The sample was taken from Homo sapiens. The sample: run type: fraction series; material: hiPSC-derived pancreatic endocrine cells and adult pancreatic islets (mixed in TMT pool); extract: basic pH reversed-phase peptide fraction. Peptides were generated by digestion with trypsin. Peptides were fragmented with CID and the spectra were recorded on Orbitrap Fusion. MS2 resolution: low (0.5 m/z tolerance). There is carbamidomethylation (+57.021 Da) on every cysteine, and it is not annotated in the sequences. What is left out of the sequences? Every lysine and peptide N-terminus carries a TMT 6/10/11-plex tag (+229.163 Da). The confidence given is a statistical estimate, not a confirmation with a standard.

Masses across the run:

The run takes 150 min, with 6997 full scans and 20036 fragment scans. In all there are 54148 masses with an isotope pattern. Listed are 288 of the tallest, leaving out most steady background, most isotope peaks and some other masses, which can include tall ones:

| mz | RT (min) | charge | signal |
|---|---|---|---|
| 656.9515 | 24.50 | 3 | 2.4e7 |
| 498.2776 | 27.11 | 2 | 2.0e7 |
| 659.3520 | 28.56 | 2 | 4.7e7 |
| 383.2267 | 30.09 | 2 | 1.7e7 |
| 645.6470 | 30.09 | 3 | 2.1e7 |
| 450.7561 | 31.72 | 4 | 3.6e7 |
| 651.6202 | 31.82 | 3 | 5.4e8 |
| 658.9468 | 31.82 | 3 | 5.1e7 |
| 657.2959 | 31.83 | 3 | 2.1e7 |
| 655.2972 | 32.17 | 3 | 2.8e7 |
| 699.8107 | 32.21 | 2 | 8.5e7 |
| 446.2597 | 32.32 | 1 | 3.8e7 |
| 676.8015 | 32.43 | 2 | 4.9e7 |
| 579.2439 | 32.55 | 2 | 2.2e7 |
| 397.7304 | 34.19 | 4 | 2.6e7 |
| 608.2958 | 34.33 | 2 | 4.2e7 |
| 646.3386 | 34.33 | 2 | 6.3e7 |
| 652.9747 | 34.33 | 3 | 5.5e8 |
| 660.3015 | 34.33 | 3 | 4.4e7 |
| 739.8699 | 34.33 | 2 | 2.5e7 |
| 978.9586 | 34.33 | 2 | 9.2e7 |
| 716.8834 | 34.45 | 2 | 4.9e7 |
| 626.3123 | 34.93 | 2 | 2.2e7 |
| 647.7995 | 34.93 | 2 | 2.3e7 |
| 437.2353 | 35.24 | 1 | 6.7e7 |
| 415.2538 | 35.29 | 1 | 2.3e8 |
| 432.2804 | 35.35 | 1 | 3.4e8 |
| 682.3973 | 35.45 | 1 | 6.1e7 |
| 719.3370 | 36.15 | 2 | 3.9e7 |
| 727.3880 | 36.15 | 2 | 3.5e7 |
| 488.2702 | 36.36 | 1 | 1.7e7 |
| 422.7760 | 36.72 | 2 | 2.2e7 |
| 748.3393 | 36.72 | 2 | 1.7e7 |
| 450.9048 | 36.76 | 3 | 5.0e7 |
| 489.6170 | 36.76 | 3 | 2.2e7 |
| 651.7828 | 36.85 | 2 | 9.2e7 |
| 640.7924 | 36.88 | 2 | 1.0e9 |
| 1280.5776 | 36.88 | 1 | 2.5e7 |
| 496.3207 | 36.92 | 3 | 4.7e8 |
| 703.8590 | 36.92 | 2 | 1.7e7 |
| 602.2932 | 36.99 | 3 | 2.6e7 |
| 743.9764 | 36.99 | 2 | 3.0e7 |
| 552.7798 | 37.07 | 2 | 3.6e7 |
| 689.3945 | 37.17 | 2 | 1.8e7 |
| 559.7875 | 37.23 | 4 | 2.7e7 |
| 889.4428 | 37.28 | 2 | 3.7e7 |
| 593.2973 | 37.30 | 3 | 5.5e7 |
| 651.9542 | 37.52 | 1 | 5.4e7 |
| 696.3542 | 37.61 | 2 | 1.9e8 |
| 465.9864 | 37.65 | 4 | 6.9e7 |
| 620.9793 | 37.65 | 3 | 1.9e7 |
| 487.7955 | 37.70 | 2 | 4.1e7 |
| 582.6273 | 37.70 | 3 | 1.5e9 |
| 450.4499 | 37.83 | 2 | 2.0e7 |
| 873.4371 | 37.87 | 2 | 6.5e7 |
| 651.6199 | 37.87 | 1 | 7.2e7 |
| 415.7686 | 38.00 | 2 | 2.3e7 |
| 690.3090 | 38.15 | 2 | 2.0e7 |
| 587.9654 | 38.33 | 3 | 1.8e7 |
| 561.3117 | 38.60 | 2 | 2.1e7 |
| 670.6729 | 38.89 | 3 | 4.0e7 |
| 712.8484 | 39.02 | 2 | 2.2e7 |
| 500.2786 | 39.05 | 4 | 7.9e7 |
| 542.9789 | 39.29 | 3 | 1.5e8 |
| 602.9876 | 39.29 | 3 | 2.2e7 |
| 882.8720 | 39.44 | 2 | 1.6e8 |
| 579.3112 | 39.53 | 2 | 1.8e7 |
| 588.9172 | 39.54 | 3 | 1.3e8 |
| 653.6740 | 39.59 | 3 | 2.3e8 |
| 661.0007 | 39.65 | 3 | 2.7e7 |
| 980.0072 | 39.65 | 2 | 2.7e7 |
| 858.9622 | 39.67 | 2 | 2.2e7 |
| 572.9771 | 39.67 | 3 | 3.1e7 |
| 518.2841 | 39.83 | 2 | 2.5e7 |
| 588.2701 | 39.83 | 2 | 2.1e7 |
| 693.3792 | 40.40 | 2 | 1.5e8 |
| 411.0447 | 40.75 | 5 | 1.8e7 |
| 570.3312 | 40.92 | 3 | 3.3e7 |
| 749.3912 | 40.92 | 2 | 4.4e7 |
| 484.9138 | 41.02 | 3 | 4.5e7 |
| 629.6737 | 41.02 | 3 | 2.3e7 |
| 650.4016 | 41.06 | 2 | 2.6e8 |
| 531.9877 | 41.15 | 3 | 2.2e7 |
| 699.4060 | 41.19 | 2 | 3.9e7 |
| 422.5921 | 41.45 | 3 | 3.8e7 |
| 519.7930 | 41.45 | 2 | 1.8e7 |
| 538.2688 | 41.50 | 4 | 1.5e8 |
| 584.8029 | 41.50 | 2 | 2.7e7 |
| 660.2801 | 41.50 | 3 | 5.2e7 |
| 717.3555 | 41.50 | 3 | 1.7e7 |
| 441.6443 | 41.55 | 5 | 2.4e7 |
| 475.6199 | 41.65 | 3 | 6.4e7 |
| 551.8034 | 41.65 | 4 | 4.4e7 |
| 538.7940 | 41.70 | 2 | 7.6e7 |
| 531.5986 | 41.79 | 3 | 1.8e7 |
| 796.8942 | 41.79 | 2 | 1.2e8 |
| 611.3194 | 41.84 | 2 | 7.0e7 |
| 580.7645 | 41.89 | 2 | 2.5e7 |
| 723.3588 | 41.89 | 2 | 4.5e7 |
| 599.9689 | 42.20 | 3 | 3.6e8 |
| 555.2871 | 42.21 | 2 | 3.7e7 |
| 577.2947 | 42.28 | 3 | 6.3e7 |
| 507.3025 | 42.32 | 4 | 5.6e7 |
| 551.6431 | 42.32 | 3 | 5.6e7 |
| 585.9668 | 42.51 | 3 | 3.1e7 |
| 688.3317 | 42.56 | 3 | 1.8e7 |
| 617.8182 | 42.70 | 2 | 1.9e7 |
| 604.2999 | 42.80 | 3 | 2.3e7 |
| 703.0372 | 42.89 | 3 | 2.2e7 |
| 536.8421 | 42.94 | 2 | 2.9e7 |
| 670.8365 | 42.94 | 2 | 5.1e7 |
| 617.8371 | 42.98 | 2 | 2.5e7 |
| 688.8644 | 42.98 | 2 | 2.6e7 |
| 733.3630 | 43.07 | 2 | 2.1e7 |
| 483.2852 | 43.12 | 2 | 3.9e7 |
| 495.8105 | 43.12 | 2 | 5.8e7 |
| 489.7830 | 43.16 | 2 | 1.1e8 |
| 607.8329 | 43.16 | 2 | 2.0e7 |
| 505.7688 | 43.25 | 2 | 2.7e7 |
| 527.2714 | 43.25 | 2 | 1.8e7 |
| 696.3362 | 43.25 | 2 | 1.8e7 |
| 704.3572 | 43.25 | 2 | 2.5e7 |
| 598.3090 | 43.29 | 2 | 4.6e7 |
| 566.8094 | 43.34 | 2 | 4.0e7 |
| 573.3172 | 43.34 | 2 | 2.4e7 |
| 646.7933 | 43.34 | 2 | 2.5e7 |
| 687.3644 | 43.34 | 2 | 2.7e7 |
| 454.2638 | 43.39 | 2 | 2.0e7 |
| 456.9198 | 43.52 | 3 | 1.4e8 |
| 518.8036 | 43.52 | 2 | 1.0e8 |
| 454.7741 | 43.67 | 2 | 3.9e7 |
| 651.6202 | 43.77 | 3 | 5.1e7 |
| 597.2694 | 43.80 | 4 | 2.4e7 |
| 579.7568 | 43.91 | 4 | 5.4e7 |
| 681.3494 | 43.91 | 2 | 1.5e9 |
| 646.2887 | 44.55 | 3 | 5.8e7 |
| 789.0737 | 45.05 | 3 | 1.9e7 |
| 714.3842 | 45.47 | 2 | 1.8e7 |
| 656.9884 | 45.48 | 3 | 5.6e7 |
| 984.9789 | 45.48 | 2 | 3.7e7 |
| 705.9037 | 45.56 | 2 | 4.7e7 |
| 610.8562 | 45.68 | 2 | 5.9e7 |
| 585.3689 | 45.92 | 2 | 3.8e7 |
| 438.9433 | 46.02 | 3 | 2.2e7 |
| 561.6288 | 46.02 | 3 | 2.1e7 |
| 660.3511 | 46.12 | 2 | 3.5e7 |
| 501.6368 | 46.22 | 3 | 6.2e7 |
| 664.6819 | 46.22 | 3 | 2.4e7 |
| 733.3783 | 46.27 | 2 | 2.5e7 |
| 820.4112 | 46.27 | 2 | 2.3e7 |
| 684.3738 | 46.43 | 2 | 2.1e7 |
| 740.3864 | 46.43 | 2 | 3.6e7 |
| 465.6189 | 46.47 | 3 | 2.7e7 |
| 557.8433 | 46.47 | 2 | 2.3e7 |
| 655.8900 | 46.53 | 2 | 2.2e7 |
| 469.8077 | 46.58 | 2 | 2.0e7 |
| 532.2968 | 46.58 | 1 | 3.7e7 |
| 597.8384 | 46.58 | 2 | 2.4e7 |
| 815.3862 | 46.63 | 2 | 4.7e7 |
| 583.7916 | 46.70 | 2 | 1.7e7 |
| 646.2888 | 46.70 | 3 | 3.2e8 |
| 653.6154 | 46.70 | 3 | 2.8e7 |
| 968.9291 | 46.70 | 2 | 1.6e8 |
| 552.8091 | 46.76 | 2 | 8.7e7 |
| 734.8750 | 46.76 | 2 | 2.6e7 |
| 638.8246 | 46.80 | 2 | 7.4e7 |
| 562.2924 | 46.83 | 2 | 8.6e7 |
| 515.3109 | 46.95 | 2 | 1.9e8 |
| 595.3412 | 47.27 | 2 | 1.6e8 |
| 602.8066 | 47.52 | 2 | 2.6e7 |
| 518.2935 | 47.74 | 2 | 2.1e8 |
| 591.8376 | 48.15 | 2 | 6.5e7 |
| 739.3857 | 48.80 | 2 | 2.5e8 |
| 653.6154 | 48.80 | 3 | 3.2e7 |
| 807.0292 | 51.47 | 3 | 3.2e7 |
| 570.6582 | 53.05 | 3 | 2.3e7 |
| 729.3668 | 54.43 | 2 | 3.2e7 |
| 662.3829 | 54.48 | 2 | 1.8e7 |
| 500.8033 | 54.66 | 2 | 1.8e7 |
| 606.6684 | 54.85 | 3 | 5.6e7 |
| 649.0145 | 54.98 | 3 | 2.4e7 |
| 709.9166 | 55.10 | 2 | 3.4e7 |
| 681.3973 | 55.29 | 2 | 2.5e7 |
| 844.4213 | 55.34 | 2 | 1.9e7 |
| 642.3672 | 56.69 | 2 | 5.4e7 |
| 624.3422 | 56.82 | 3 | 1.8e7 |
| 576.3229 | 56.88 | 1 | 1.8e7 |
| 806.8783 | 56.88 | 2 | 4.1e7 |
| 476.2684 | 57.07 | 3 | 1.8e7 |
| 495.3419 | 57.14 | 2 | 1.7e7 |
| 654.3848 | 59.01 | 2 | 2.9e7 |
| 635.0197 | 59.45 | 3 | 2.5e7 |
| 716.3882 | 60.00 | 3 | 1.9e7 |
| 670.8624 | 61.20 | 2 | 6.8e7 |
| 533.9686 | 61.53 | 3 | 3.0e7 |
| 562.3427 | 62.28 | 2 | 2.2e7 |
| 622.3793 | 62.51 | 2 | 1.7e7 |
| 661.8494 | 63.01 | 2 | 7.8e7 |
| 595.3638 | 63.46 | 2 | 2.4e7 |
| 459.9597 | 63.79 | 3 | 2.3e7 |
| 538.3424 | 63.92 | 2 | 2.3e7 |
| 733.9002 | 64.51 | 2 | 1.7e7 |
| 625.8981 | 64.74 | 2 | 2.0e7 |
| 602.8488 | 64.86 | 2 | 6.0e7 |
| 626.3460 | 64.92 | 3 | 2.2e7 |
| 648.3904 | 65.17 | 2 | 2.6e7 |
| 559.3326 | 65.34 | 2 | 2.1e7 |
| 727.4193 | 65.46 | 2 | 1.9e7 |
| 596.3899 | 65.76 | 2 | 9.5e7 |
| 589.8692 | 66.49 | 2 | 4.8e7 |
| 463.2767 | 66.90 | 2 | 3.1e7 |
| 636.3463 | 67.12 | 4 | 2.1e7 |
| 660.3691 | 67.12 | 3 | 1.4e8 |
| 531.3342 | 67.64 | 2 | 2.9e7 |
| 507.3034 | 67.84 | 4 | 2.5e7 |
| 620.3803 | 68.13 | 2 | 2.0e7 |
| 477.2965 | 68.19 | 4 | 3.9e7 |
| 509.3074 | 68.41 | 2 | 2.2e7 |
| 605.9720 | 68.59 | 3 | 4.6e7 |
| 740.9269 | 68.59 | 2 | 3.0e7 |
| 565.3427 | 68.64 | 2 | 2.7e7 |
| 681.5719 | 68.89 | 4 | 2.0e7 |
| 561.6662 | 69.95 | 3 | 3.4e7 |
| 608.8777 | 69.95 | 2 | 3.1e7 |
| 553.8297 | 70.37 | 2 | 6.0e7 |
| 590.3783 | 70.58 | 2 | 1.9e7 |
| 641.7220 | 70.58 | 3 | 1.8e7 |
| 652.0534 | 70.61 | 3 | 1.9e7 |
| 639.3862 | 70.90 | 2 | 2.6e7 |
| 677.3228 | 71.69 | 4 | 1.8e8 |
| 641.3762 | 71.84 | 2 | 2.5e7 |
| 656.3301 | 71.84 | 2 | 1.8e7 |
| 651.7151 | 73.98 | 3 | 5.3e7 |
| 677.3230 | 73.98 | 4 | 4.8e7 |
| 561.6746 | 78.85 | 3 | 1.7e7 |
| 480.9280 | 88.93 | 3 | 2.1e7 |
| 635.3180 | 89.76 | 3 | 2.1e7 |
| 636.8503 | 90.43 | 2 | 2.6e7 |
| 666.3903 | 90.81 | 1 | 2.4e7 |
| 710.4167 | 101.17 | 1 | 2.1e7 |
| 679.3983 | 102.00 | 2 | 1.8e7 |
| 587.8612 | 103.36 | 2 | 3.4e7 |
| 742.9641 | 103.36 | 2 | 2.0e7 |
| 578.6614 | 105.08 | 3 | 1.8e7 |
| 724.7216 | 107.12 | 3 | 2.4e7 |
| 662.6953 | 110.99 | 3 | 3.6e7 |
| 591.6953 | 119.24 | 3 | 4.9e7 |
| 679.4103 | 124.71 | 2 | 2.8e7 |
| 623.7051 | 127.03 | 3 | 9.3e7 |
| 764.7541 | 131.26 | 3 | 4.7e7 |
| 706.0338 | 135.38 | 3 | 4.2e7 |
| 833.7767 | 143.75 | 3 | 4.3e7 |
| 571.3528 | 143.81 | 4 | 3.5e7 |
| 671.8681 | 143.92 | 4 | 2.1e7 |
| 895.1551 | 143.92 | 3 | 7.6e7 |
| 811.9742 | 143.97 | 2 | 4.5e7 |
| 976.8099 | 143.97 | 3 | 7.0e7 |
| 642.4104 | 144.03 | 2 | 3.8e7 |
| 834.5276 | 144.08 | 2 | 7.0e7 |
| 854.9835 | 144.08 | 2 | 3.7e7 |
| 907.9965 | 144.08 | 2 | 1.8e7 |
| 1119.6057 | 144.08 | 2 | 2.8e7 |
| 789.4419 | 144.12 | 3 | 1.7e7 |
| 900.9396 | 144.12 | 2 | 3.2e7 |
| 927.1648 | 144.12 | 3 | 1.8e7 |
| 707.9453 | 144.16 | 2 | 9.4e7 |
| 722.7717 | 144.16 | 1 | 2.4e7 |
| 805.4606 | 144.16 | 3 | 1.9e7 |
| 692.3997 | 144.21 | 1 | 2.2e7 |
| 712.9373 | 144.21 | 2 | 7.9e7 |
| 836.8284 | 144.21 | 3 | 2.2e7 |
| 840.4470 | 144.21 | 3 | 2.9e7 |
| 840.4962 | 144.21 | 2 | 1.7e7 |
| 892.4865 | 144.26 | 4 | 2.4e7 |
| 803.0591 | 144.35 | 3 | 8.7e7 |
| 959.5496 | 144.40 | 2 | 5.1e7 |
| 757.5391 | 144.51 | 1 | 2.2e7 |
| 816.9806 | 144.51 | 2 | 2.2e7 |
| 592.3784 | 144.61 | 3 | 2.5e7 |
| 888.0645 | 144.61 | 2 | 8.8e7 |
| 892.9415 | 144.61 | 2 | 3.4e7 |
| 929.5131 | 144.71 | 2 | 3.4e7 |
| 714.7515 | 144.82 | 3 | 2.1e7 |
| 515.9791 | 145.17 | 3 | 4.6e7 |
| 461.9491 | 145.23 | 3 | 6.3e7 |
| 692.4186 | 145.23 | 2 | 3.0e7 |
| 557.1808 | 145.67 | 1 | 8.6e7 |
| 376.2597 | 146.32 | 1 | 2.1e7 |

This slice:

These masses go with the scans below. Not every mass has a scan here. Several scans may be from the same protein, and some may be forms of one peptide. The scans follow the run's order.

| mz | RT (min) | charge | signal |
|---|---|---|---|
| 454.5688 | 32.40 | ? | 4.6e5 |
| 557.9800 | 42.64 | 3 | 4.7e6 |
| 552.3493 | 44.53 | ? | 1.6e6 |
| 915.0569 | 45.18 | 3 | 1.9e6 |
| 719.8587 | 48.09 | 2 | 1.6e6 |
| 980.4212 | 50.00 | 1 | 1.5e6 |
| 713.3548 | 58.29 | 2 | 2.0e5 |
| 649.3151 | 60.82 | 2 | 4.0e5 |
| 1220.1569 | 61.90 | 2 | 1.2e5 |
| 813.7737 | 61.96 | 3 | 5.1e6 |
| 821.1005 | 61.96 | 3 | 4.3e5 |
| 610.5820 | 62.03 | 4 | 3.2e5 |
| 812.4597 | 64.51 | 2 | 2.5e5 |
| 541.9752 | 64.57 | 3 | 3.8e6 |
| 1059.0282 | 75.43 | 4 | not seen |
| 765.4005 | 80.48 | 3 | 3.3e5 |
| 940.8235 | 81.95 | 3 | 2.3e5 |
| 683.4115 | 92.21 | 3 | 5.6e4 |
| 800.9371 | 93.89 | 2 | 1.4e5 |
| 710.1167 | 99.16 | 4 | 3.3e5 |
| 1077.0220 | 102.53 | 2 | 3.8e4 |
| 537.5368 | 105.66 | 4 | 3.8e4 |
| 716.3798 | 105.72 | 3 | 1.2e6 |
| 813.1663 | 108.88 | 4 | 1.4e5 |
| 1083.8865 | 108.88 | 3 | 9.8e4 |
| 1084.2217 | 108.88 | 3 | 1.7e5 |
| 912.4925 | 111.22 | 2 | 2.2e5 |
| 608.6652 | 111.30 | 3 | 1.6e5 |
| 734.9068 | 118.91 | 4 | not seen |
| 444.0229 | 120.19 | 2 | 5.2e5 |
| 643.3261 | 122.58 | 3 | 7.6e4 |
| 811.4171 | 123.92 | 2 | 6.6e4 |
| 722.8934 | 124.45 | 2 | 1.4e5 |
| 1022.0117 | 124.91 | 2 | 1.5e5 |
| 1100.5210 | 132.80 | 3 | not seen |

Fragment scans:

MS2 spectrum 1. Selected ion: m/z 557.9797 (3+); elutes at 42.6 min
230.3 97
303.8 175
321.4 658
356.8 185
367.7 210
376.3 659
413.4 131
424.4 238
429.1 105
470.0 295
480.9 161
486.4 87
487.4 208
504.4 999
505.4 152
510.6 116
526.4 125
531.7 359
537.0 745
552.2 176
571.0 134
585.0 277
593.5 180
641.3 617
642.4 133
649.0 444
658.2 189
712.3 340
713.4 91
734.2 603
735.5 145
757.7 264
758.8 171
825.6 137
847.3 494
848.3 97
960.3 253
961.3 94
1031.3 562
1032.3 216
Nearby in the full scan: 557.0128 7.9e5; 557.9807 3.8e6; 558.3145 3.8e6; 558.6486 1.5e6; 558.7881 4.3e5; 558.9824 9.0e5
Peak annotations:
* 376.3 = y1
* 504.4 = y2
* 641.3 = y3
* 321.4 = y3(2+)
* 712.3 = y4
* 413.4 = y5(2+)
* 470.0 = y6(2+)
* 734.2 = b4
* 367.7 = b4(2+)
* 847.3 = b5
* 424.4 = b5(2+)
* 960.3 = b6
* 480.9 = b6(2+)
* 1031.3 = b7
* 585.0 = b8(2+)
* 649.0 = b9(2+)
* 356.8 = y4(2+) or y7(3+)
* 552.2 = precursor-18(3+)
* 505.4 = y2+i
* 642.4 = y3+i
* 713.4 = y4+i
* 848.3 = b5+i
* 961.3 = b6+i
* 1032.3 = b7+i
Ranked matches:
1. SCQEILAHQK (confident, 99%)
Source protein: Phosphatidylinositol N-acetylglucosaminyltransferase subunit H (PIGH, Q14442)

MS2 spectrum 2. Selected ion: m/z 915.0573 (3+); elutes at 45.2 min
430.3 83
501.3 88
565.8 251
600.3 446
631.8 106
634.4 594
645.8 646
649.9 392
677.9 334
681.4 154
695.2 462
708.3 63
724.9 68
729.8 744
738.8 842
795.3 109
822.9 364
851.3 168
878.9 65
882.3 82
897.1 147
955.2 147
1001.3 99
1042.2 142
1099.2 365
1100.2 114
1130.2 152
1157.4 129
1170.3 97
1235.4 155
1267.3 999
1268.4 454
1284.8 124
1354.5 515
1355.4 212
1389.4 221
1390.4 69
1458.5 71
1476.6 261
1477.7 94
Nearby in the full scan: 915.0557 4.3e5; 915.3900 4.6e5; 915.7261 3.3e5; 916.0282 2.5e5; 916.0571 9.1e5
Peak annotations:
* 430.3 = y4
* 708.3 = y6
* 795.3 = y7
* 955.2 = y8
* 1042.2 = y9
* 1099.2 = y10
* 1170.3 = y11
* 1267.3 = y12
* 634.4 = y12(2+)
* 1354.5 = y13
* 677.9 = y13(2+)
* 1001.3 = b6
* 501.3 = b6(2+)
* 1130.2 = b7
* 565.8 = b7(2+)
* 645.8 = b8(2+)
* 1389.4 = b9
* 695.2 = b9(2+)
* 1476.6 = b10
* 738.8 = b10(2+)
* 822.9 = b12(2+)
* 851.3 = b13(2+)
* 1157.4 = b18(2+)
* 1235.4 = b20(2+)
* 1284.8 = b21(2+)
* 1458.5 = b10-18
* 1100.2 = y10+i
* 1268.4 = y12+i
* 1355.4 = y13+i
* 1390.4 = b9+i
* 1477.7 = b10+i
Ranked matches:
1. HGQCCEECVSPAGSCSYDGVVR (confident, 99%)
Source protein: Extracellular matrix organizing protein FRAS1 (FRAS1, Q86XX4)

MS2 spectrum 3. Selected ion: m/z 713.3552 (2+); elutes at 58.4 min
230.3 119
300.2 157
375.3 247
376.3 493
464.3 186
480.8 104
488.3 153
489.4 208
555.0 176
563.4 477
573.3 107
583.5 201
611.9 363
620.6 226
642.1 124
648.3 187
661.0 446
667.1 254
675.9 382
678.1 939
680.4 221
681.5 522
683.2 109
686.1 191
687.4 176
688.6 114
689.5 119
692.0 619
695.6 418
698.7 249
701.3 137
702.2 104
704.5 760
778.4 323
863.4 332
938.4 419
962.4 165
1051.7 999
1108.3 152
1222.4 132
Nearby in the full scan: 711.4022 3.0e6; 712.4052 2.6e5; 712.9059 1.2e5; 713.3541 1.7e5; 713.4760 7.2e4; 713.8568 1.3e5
Peak annotations:
* 375.3 = y5
* 488.3 = y6
* 648.3 = y7
* 863.4 = y10
* 962.4 = y11
* 464.3 = b2
* 563.4 = b3
* 620.6 = b4
* 778.4 = b6
* 938.4 = b7
* 1051.7 = b8
* 300.2 = y4-18
* 689.5 = b5-18
* 704.5 = precursor-18(2+)
Ranked matches:
1. YAVGSACIGGGQG (confident, 99%)
Source protein: 3-ketoacyl-CoA thiolase, mitochondrial (ACAA2, P42765)

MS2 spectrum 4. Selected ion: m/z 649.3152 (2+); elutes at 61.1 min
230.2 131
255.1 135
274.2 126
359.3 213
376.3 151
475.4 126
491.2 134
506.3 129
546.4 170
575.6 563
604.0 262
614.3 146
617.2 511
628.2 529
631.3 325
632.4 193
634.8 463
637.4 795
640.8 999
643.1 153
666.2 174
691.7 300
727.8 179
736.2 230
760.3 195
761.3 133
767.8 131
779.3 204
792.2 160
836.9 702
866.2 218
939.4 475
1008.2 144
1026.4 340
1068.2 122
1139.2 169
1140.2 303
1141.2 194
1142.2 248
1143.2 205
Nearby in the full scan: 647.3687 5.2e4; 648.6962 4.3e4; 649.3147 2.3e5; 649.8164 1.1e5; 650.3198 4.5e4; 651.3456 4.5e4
Peak annotations:
* 792.2 = y6
* 939.4 = y7
* 359.3 = b1
* 506.3 = b2
* 666.2 = b3
* 779.3 = b4
* 866.2 = b5
* 1026.4 = b6
* 255.1 = y2-17
* 614.3 = y5-18
Ranked matches:
1. EFCLSCPR (confident, 99%)
Source protein: Phosphatidylinositol N-acetylglucosaminyltransferase subunit H (PIGH, Q14442)

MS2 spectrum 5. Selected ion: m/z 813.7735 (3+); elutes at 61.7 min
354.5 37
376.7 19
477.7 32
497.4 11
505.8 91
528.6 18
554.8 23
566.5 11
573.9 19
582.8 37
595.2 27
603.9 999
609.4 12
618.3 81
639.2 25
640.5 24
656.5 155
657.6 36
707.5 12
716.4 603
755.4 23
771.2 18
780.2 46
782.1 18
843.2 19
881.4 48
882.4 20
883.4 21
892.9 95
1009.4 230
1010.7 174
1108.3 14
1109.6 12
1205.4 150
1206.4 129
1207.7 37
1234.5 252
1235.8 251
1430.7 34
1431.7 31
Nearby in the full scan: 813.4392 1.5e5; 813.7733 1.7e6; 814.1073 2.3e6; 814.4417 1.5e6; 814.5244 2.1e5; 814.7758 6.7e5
Peak annotations:
* 640.5 = y3
* 755.4 = y4
* 883.4 = y5
* 554.8 = y7(2+)
* 1205.4 = y8
* 1430.7 = y11
* 780.2 = y12(2+)
* 892.9 = y14(2+)
* 656.5 = b4
* 881.4 = b6
* 1009.4 = b7
* 582.8 = b9(2+)
* 1234.5 = b10
* 618.3 = b10(2+)
* 657.6 = b4+i
* 882.4 = b6+i
* 1206.4 = y8+i
* 1431.7 = y11+i
Ranked matches:
1. IGQQPQQPGAPPQQDYTK (confident, 99%)
Source protein: Far upstream element-binding protein 2 (KHSRP, Q92945)

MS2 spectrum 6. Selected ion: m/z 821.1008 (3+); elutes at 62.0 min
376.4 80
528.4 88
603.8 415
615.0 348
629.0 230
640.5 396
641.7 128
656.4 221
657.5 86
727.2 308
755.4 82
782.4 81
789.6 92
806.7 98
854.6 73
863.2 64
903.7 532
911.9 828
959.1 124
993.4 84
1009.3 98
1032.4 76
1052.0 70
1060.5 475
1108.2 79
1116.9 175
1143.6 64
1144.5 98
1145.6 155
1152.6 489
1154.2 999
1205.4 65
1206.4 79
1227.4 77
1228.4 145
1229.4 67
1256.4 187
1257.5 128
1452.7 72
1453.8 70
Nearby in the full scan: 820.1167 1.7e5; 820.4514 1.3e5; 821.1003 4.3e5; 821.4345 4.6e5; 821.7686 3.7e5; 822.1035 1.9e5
Peak annotations: none made
Ranked matches: no confident match

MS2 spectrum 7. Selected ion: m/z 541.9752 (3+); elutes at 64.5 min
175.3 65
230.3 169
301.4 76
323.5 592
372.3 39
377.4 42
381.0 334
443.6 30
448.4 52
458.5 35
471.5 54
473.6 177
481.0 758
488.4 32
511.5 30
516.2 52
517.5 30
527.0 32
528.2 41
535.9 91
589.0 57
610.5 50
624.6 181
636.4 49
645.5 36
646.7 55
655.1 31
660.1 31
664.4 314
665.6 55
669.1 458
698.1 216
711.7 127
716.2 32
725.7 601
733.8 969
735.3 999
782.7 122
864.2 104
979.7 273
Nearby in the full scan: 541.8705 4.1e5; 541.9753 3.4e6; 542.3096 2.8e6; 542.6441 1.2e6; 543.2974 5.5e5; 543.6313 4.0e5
Peak annotations:
* 175.3 = y1
* 645.5 = y3
* 323.5 = y3(2+)
* 381.0 = y4(2+)
* 481.0 = y6(2+)
* 589.0 = y8(2+)
* 624.6 = y9(2+)
* 377.4 = b1
* 448.4 = b2
* 664.4 = b4
* 735.3 = b5
* 864.2 = b6
* 979.7 = b7
* 669.1 = b8(2+)
* 725.7 = b9(2+)
* 660.1 = b8-18(2+)
Ranked matches:
1. FASEAEDKIR (confident, 99%)
Source protein: Leucine--tRNA ligase, cytoplasmic (LARS1, Q9P2J5)

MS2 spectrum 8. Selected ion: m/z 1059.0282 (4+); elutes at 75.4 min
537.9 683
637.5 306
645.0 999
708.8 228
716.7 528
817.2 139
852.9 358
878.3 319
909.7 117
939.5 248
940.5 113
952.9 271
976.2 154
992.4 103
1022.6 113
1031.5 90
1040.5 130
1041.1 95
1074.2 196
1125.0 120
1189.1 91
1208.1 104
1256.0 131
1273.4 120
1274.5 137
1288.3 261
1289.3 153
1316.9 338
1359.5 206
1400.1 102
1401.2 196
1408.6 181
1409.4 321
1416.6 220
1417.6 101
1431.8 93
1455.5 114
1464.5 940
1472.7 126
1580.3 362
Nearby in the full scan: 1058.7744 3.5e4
Peak annotations:
* 1273.4 = y7
* 637.5 = y7(2+)
* 1431.8 = y9
* 716.7 = y9(2+)
* 817.2 = y11(2+)
* 852.9 = y12(2+)
* 952.9 = y14(2+)
* 1125.0 = y17(2+)
* 1189.1 = y18(2+)
* 1316.9 = y21(2+)
* 878.3 = y21(3+)
* 1408.6 = y23(2+)
* 939.5 = y23(3+)
* 1472.7 = y24(2+)
* 1580.3 = y26(2+)
* 1074.2 = b7
* 537.9 = b7(2+)
* 1288.3 = b9
* 645.0 = b9(2+)
* 1416.6 = b10
* 708.8 = b10(2+)
* 992.4 = b16(2+)
* 1208.1 = b20(2+)
* 1401.2 = b24(2+)
* 1031.5 = y5-17
* 1256.0 = b21-17(2+) or b21-18(2+)
* 1289.3 = b9+i
* 1417.6 = b10+i
Ranked matches:
1. REESPMDVDQPSPSAQDTQSIASDGTPQGEKEK with an M+1 precursor (fairly confident, 90%)
Source protein: E3 ubiquitin-protein ligase HUWE1 (HUWE1, Q7Z6Z7)

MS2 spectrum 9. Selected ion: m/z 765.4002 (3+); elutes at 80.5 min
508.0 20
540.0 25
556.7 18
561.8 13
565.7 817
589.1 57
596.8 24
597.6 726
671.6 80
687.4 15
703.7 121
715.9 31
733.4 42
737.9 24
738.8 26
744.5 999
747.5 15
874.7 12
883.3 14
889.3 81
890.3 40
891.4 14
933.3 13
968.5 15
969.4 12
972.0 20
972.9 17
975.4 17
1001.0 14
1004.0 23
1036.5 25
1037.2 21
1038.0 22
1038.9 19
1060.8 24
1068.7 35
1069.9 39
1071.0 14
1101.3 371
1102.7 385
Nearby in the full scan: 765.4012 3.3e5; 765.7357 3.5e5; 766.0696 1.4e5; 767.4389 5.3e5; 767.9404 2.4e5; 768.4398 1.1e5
Peak annotations:
* 889.3 = y9
* 1101.3 = y11
* 540.0 = b5(2+)
* 597.6 = b6(2+)
* 703.7 = b8(2+)
* 1004.0 = b15(2+)
* 890.3 = y9+i
Ranked matches:
1. SQM(ox)KEDPDMASAVAAIR (confident, 99%)
Source protein: Translation initiation factor eIF2B subunit alpha (EIF2B1, Q14232)

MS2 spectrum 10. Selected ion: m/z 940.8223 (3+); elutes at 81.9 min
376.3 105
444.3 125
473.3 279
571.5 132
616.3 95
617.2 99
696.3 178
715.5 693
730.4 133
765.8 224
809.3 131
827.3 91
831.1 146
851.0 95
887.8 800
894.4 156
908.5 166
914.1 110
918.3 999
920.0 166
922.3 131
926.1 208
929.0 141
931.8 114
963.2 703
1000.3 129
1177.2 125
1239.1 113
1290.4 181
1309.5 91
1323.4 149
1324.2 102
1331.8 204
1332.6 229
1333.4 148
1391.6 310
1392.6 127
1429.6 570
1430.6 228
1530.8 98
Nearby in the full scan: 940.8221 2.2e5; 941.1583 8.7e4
Peak annotations:
* 887.8 = y5
* 444.3 = y5(2+)
* 1000.3 = y6
* 1332.6 = y9
* 1429.6 = y10
* 715.5 = y10(2+)
* 1530.8 = y11
* 765.8 = y11(2+)
* 851.0 = y13(2+)
* 894.4 = y14(2+)
* 1239.1 = y21(2+)
* 616.3 = b4
* 730.4 = b5
* 831.1 = b6
* 1290.4 = b11
* 1391.6 = b12
* 696.3 = b12(2+)
* 1323.4 = b21(2+)
* 1333.4 = y9+i
* 1392.6 = b12+i
* 1430.6 = y10+i
Ranked matches:
1. NSANNTTTSGLTPNSMIPEKER (confident, 99%)
Source protein: Zinc finger protein 618 (ZNF618, Q5T7W0)

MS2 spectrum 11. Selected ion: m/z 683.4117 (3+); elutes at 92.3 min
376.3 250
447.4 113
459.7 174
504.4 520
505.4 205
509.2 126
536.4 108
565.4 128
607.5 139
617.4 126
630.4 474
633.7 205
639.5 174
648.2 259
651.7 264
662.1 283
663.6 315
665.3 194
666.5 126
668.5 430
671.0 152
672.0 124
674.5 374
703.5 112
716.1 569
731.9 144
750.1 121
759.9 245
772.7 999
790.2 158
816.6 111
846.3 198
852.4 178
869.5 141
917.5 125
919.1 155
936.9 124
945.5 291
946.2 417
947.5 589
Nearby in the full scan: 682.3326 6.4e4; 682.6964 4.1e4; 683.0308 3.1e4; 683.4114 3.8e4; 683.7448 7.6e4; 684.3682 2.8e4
Peak annotations:
* 846.3 = y3
* 917.5 = y4
* 565.4 = y6(2+)
* 630.4 = y7(2+)
* 852.4 = y11(2+)
* 790.2 = b5
* 919.1 = b6
Ranked matches:
1. DTQTDEIVALKK (confident, 99%)
Source protein: Cyclin-dependent kinase 10 (CDK10, Q15131)

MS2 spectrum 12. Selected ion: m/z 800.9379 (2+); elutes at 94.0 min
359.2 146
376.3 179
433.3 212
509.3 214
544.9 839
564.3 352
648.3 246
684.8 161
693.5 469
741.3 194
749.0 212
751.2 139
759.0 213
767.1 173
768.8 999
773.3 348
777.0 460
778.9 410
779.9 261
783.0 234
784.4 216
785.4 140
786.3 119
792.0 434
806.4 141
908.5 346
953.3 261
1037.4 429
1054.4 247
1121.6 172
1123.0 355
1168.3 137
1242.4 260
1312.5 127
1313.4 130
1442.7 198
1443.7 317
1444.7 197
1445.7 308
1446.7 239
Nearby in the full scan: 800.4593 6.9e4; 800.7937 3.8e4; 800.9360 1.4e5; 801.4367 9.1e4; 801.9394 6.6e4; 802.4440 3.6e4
Peak annotations:
* 376.3 = y1
* 433.3 = y2
* 564.3 = y3
* 693.5 = y4
* 806.4 = y5
* 953.3 = y6
* 1054.4 = y7
* 1242.4 = y9
* 359.2 = b1
* 648.3 = b4
* 908.5 = b6
* 1037.4 = b7
* 1168.3 = b8
* 792.0 = precursor-18(2+)
Ranked matches:
1. ESTTFIEMGK (confident, 99%)
Source protein: Phosphatidylinositol N-acetylglucosaminyltransferase subunit H (PIGH, Q14442)

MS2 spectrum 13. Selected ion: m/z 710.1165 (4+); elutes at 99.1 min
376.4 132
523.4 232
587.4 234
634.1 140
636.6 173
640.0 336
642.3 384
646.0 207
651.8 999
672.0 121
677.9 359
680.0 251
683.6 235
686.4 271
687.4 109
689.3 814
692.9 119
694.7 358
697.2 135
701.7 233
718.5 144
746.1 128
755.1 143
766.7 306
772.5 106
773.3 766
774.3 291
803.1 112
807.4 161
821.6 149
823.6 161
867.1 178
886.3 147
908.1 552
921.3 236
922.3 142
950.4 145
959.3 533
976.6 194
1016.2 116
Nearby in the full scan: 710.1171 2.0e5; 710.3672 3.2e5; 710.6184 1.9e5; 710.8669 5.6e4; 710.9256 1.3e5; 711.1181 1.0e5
Peak annotations:
* 376.4 = y1
* 523.4 = y2
* 686.4 = y3
* 773.3 = y4
* 886.3 = y5
* 755.1 = y10(2+)
* 823.6 = y11(2+)
* 867.1 = y12(2+)
* 959.3 = y14(2+)
* 640.0 = y14(3+)
* 1016.2 = y15(2+)
* 677.9 = y15(3+)
* 807.4 = b5
* 921.3 = b6
* 908.1 = b14(2+)
* 976.6 = b15(2+)
* 689.3 = b16(3+)
* 821.6 = b19(3+)
* 687.4 = y3+i
* 774.3 = y4+i
* 922.3 = b6+i
Ranked matches:
1. VTYTINPSSHCNPNHLSYFK (confident, 99%)
Source protein: E3 ubiquitin-protein ligase HUWE1 (HUWE1, Q7Z6Z7)

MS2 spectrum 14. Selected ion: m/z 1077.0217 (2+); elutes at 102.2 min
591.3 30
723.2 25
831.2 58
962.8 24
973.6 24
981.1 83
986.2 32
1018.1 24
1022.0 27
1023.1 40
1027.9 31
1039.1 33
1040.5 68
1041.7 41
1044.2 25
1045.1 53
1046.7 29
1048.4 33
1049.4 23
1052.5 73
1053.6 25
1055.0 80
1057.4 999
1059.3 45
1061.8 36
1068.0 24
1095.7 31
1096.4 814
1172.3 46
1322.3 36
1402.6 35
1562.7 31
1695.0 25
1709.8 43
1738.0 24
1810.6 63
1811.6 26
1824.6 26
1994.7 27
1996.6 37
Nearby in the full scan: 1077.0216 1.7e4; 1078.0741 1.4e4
Peak annotations:
* 831.2 = y8
* 1057.4 = y10
* 1172.3 = y11
* 1402.6 = y13
* 1562.7 = y14
* 1810.6 = y16
* 591.3 = b3
* 981.1 = b6
* 1096.4 = b7
* 1322.3 = b9
* 1824.6 = b14
* 1040.5 = y10-17
* 723.2 = a4
* 1068.0 = precursor-18(2+)
* 1041.7 = y10-17+i
* 1811.6 = y16+i
Ranked matches:
1. LTFCTEDPENTSISPGR (confident, 99%)
Source protein: Endothelial lipase (LIPG, Q9Y5X9)

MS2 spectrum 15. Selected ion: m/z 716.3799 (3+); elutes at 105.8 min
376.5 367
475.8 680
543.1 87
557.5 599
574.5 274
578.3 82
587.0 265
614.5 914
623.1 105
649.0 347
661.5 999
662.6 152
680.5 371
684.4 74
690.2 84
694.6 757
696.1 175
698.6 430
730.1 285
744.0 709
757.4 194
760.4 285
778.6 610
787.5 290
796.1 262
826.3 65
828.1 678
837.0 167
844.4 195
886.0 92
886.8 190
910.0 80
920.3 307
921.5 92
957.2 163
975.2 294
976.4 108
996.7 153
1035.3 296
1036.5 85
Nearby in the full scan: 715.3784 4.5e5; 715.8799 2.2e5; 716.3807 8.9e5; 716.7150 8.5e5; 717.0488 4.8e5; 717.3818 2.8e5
Peak annotations:
* 376.5 = y1
* 574.5 = y3
* 661.5 = y4
* 920.3 = y6
* 587.0 = y8(2+)
* 696.1 = y10(2+)
* 796.1 = y12(2+)
* 910.0 = y14(2+)
* 757.4 = b5
* 844.4 = b6
* 614.5 = b9(2+)
* 694.6 = b10(2+)
* 744.0 = b11(2+)
* 837.0 = b13(2+)
* 886.8 = b14(2+)
* 826.3 = b6-18
* 778.6 = b12-18(2+)
* 828.1 = b13-18(2+)
* 760.4 = y5 or y11(2+)
* 662.6 = y4+i
* 921.5 = y6+i
Ranked matches:
1. VLDAESMHDCVSVVK (confident, 99%)
Source protein: E3 ubiquitin-protein ligase HUWE1 (HUWE1, Q7Z6Z7)

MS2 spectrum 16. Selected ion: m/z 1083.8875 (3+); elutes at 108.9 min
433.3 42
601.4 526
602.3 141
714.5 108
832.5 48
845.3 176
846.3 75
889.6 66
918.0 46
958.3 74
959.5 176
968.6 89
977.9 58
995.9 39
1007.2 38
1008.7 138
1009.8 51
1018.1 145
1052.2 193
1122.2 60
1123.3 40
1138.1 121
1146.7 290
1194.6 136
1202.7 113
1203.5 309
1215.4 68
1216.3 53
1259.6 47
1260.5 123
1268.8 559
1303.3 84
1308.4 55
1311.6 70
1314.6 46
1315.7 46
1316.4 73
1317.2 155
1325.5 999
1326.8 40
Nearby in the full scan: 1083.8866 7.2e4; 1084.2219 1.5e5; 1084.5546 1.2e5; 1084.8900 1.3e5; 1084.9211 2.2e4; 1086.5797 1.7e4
Peak annotations:
* 433.3 = y2
* 601.4 = y4
* 714.5 = y5
* 845.3 = y6
* 958.3 = y7
* 1215.4 = y9
* 1314.6 = y10
* 832.5 = b15(2+)
* 918.0 = b17(2+)
* 968.6 = b18(2+)
* 1018.1 = b19(2+)
* 1146.7 = b21(2+)
* 1203.5 = b22(2+)
* 1268.8 = b23(2+)
* 1325.5 = b24(2+)
* 959.5 = b18-18(2+)
* 1008.7 = b19-18(2+)
* 1259.6 = b23-18(2+)
* 602.3 = y4+i
* 846.3 = y6+i
* 1216.3 = y9+i
* 1315.7 = y10+i
Ranked matches:
1. GGPPGQFHDNANGGQNGTVQEIMIPAGK (fairly confident, 90%)
Source protein: Far upstream element-binding protein 2 (KHSRP, Q92945)

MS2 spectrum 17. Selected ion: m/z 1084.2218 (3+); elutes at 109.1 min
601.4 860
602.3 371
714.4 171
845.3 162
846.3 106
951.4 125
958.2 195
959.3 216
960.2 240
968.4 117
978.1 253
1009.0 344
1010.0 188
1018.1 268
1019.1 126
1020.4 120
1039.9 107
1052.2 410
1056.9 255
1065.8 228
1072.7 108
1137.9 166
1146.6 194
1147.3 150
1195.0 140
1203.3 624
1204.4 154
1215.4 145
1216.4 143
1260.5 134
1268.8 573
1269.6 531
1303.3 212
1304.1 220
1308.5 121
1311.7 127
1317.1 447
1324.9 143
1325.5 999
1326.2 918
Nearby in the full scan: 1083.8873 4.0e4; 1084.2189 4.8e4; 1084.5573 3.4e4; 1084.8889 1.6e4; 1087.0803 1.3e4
Peak annotations:
* 601.4 = y4
* 714.4 = y5
* 845.3 = y6
* 1215.4 = y9
* 968.4 = b18(2+)
* 1018.1 = b19(2+)
* 1146.6 = b21(2+)
* 1203.3 = b22(2+)
* 1268.8 = b23(2+)
* 1325.5 = b24(2+)
* 959.3 = b18-18(2+)
* 1009.0 = b19-18(2+)
* 602.3 = y4+i
* 846.3 = y6+i
Ranked matches:
1. GGPPGQFHDNANGGQNGTVQEIMIPAGK with an M+1 precursor (tentative, 60%)
Source protein: Far upstream element-binding protein 2 (KHSRP, Q92945), if the peptide is right

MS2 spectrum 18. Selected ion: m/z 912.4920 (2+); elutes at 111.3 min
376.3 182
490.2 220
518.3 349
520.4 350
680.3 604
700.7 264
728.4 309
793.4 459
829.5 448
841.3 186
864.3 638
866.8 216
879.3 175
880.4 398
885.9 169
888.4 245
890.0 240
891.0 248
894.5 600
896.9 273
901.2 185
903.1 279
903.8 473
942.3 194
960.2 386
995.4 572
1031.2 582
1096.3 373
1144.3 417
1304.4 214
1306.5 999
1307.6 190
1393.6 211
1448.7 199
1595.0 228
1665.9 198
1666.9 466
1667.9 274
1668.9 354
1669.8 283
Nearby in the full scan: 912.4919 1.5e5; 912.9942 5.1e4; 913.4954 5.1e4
Peak annotations:
* 376.3 = y1
* 520.4 = y3
* 680.3 = y4
* 793.4 = y5
* 864.3 = y6
* 995.4 = y7
* 1096.3 = y8
* 1306.5 = y10
* 1393.6 = y11
* 518.3 = b3
* 728.4 = b5
* 829.5 = b6
* 960.2 = b7
* 1304.4 = b10
* 1448.7 = b12
* 942.3 = b7-18
* 490.2 = a3
* 903.8 = precursor-18(2+)
* 1307.6 = y10+i
Ranked matches:
1. SNSPLTMALCGSK (confident, 99%)
Source protein: DNA-directed RNA polymerase III subunit RPC1 (POLR3A, O14802)

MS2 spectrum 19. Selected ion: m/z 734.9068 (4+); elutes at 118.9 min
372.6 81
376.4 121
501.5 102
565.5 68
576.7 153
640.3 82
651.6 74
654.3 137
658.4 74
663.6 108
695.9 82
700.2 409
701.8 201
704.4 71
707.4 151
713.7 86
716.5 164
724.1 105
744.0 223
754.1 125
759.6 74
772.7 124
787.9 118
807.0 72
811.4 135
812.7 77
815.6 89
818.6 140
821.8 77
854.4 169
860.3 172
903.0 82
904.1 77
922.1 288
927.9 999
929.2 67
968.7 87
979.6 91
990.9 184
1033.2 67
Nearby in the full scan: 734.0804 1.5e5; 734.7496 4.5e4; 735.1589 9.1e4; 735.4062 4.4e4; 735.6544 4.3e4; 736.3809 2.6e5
Peak annotations:
* 376.4 = y1
* 576.7 = y3
* 654.3 = y7(2+)
* 754.1 = y9(2+)
* 968.7 = y13(2+)
* 1033.2 = y14(2+)
* 372.6 = b4(2+)
* 501.5 = b6(2+)
* 565.5 = b7(2+)
* 651.6 = b9(2+)
* 759.6 = b11(2+)
* 663.6 = b13(3+)
* 821.8 = b17(3+)
* 807.0 = b12-18(2+)
* 818.6 = y10(2+) or y5-17
Ranked matches:
1. ELRDEEQTAESIKNQMTVK (confident, 99%)
Source protein: DNA replication licensing factor MCM6 (MCM6, Q14566)

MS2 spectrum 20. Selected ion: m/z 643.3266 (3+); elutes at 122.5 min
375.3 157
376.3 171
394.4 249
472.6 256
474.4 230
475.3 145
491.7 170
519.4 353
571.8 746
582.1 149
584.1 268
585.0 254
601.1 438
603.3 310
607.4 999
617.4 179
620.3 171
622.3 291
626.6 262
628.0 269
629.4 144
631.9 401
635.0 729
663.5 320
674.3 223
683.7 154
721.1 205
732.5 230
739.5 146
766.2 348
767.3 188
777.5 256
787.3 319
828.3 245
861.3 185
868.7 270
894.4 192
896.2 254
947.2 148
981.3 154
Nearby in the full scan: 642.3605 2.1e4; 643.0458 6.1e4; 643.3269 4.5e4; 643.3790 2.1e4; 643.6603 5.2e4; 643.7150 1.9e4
Peak annotations:
* 375.3 = y3
* 603.3 = y5
* 766.2 = y6
* 894.4 = y7
* 981.3 = y8
* 491.7 = y8(2+)
* 628.0 = y10(2+)
* 674.3 = b4
* 787.3 = b5
* 582.1 = b8(2+)
* 663.5 = b9(2+)
* 721.1 = b10(2+)
* 777.5 = b11(2+)
* 828.3 = b12(2+)
* 767.3 = y6+i
Ranked matches:
1. SLEDLCSQYDLTVR (confident, 99%)
Source protein: DNA-directed RNA polymerase III subunit RPC1 (POLR3A, O14802)

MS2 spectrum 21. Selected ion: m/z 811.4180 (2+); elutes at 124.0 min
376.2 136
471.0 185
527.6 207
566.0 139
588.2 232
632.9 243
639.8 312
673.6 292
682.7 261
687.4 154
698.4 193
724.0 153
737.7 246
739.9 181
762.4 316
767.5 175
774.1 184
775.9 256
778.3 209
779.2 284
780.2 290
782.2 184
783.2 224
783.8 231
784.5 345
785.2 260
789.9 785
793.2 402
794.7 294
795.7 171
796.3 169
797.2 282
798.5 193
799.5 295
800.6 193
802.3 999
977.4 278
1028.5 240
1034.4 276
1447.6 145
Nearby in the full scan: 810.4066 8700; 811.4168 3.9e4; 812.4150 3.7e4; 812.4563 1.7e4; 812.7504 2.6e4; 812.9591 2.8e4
Peak annotations:
* 774.1 = y6
* 1034.4 = y8
* 588.2 = b3
* 977.4 = b6
* 1447.6 = b10
* 802.3 = precursor-18(2+)
Ranked matches:
1. ENDFIEIELDR (fairly confident, 90%)
Source protein: Ankyrin repeat domain-containing protein 40 (ANKRD40, Q6AI12)

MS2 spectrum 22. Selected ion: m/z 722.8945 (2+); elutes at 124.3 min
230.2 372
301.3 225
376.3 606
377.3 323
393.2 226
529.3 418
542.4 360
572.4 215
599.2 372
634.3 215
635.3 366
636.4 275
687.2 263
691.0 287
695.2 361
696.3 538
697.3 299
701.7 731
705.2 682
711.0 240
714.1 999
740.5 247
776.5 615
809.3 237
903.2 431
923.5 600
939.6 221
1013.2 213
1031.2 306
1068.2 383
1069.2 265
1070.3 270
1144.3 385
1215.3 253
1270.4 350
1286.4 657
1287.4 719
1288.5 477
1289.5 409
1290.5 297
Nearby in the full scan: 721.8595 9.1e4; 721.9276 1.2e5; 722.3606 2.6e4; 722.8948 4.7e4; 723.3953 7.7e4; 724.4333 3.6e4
Peak annotations:
* 903.2 = y7
* 1031.2 = y8
* 1144.3 = y9
* 572.4 = y9(2+)
* 705.2 = b4
* 776.5 = b5
* 923.5 = b6
* 1070.3 = b7
* 1270.4 = b9
* 1013.2 = y8-18
* 687.2 = b4-18
* 714.1 = precursor-18(2+)
Ranked matches:
1. ALQYAFFAER (confident, 99%)
Source protein: Peroxisomal bifunctional enzyme (EHHADH, Q08426)

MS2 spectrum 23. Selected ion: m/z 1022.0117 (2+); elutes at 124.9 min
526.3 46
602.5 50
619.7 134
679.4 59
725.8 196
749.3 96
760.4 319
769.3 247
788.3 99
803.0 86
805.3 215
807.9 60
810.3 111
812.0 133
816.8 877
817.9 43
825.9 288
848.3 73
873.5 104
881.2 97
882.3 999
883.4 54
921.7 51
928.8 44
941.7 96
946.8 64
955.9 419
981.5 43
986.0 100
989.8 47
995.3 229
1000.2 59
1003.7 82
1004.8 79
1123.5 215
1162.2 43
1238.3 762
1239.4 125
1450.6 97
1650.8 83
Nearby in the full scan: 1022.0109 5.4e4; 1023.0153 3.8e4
Peak annotations:
* 805.3 = y7
* 1162.2 = y10
* 679.4 = b4
* 810.3 = b5
* 881.2 = b6
* 995.3 = b7
* 1123.5 = b8
* 1238.3 = b9
* 619.7 = b9(2+)
* 1450.6 = b11
* 725.8 = b11(2+)
* 769.3 = b12(2+)
* 1650.8 = b13
* 825.9 = b13(2+)
* 882.3 = b14(2+)
* 955.9 = b15(2+)
* 788.3 = y7-17
* 760.4 = b12-18(2+)
* 816.8 = b13-18(2+)
* 1239.4 = b9+i
Ranked matches:
1. HIAQMANQDPDSILFN (confident, 99%)
Source protein: H(+)/Cl(-) exchange transporter 5 (CLCN5, P51795)

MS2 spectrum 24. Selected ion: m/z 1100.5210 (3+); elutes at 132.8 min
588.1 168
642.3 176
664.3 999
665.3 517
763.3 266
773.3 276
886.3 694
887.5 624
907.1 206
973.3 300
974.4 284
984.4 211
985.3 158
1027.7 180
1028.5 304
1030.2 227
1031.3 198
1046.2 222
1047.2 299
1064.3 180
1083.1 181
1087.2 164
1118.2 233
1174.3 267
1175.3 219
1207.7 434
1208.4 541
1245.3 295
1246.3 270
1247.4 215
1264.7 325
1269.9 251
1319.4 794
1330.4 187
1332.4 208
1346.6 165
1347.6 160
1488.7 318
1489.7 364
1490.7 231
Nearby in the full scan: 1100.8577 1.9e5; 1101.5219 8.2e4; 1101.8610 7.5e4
Peak annotations:
* 664.3 = y3
* 763.3 = y4
* 973.3 = y6
* 1030.2 = y7
* 1087.2 = y8
* 1346.6 = y11
* 984.4 = y17(2+)
* 1027.7 = y18(2+)
* 1207.7 = y22(2+)
* 773.3 = b5
* 886.3 = b6
* 1046.2 = b7
* 1245.3 = b10
* 1332.4 = b11
* 1488.7 = b13
* 1174.3 = b9 or y9
* 665.3 = y3+i
* 1246.3 = b10+i
* 1347.6 = y11+i
* 1489.7 = b13+i
Ranked matches:
1. VTD(-h2o)VM(ox)ICAGASGVSSCMGDSGGPLVCQK (tentative, 55%)
2. VT(-h2o)DVM(ox)ICAGASGVSSCMGDSGGPLVCQK (doubtful, 30%)
The doubt is over which residue is modified.
Source protein: Chymotrypsinogen B (P00767, Bos taurus), a common contaminant

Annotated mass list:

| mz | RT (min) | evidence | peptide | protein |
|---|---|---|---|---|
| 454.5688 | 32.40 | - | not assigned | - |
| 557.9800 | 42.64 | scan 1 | SCQEILAHQK | PIGH |
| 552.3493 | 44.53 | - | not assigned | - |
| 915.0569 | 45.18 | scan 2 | HGQCCEECVSPAGSCSYDGVVR | FRAS1 |
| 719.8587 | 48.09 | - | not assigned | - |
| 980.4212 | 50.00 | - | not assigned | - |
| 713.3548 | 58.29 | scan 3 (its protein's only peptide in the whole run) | YAVGSACIGGGQG | ACAA2 (rests on one peptide) |
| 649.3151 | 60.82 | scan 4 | EFCLSCPR | PIGH |
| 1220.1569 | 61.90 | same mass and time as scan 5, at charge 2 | IGQQPQQPGAPPQQDYTK | KHSRP |
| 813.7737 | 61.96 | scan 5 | IGQQPQQPGAPPQQDYTK | KHSRP |
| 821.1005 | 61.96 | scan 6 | not assigned | - |
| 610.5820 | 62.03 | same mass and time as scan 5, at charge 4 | IGQQPQQPGAPPQQDYTK | KHSRP |
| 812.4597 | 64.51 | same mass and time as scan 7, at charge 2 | FASEAEDKIR | LARS1 |
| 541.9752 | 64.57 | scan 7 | FASEAEDKIR | LARS1 |
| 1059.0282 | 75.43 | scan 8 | REESPMDVDQPSPSAQDTQSIASDGTPQGEKEK with an M+1 precursor | HUWE1 |
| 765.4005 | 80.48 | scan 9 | SQM(ox)KEDPDMASAVAAIR | EIF2B1 |
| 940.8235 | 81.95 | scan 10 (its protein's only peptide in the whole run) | NSANNTTTSGLTPNSMIPEKER | ZNF618 (rests on one peptide) |
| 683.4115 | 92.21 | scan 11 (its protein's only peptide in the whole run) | DTQTDEIVALKK | CDK10 (rests on one peptide) |
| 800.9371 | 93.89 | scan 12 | ESTTFIEMGK | PIGH |
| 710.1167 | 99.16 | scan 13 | VTYTINPSSHCNPNHLSYFK | HUWE1 |
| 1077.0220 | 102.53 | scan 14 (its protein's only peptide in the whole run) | LTFCTEDPENTSISPGR | LIPG (rests on one peptide) |
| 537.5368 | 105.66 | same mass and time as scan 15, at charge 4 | VLDAESMHDCVSVVK | HUWE1 |
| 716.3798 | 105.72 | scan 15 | VLDAESMHDCVSVVK | HUWE1 |
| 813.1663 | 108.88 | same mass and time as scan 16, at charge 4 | GGPPGQFHDNANGGQNGTVQEIMIPAGK | KHSRP |
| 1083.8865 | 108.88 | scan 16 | GGPPGQFHDNANGGQNGTVQEIMIPAGK | KHSRP |
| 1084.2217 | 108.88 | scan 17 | GGPPGQFHDNANGGQNGTVQEIMIPAGK with an M+1 precursor (uncertain) | KHSRP, if the peptide is right |
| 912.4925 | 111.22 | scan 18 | SNSPLTMALCGSK | POLR3A |
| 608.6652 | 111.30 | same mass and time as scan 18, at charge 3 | SNSPLTMALCGSK | POLR3A |
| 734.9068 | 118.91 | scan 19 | ELRDEEQTAESIKNQMTVK | MCM6 |
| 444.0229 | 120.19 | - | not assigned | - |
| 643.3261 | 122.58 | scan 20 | SLEDLCSQYDLTVR | POLR3A |
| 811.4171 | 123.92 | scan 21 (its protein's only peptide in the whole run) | ENDFIEIELDR | ANKRD40 (rests on one peptide) |
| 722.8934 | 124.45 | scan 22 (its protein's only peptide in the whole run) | ALQYAFFAER | EHHADH (rests on one peptide) |
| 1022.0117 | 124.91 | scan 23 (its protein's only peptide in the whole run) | HIAQMANQDPDSILFN | CLCN5 (rests on one peptide) |
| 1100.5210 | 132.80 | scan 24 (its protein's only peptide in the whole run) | VTD(-h2o)VM(ox)ICAGASGVSSCMGDSGGPLVCQK (site uncertain) | Chymotrypsinogen B (P00767) of Bos taurus, a contaminant (rests on one peptide) |

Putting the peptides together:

- Scans 1, 4 and 12: 3 peptides of Phosphatidylinositol N-acetylglucosaminyltransferase subunit H (PIGH, Q14442). These scans cover residues 28-35, 109-118 and 173-182 of its 188 residues.
- Scans 5 and 16: 2 peptides of Far upstream element-binding protein 2 (KHSRP, Q92945). These scans cover residues 217-244 and 629-646 of its 711 residues. Scan 17 may belong here too.
- Scans 8, 13 and 15: 3 peptides of E3 ubiquitin-protein ligase HUWE1 (HUWE1, Q7Z6Z7). These scans cover residues 2657-2671, 3805-3837 and 4089-4108 of its 4374 residues.
- Scans 18 and 20: 2 peptides of DNA-directed RNA polymerase III subunit RPC1 (POLR3A, O14802). These scans cover residues 774-786 and 878-891 of its 1390 residues.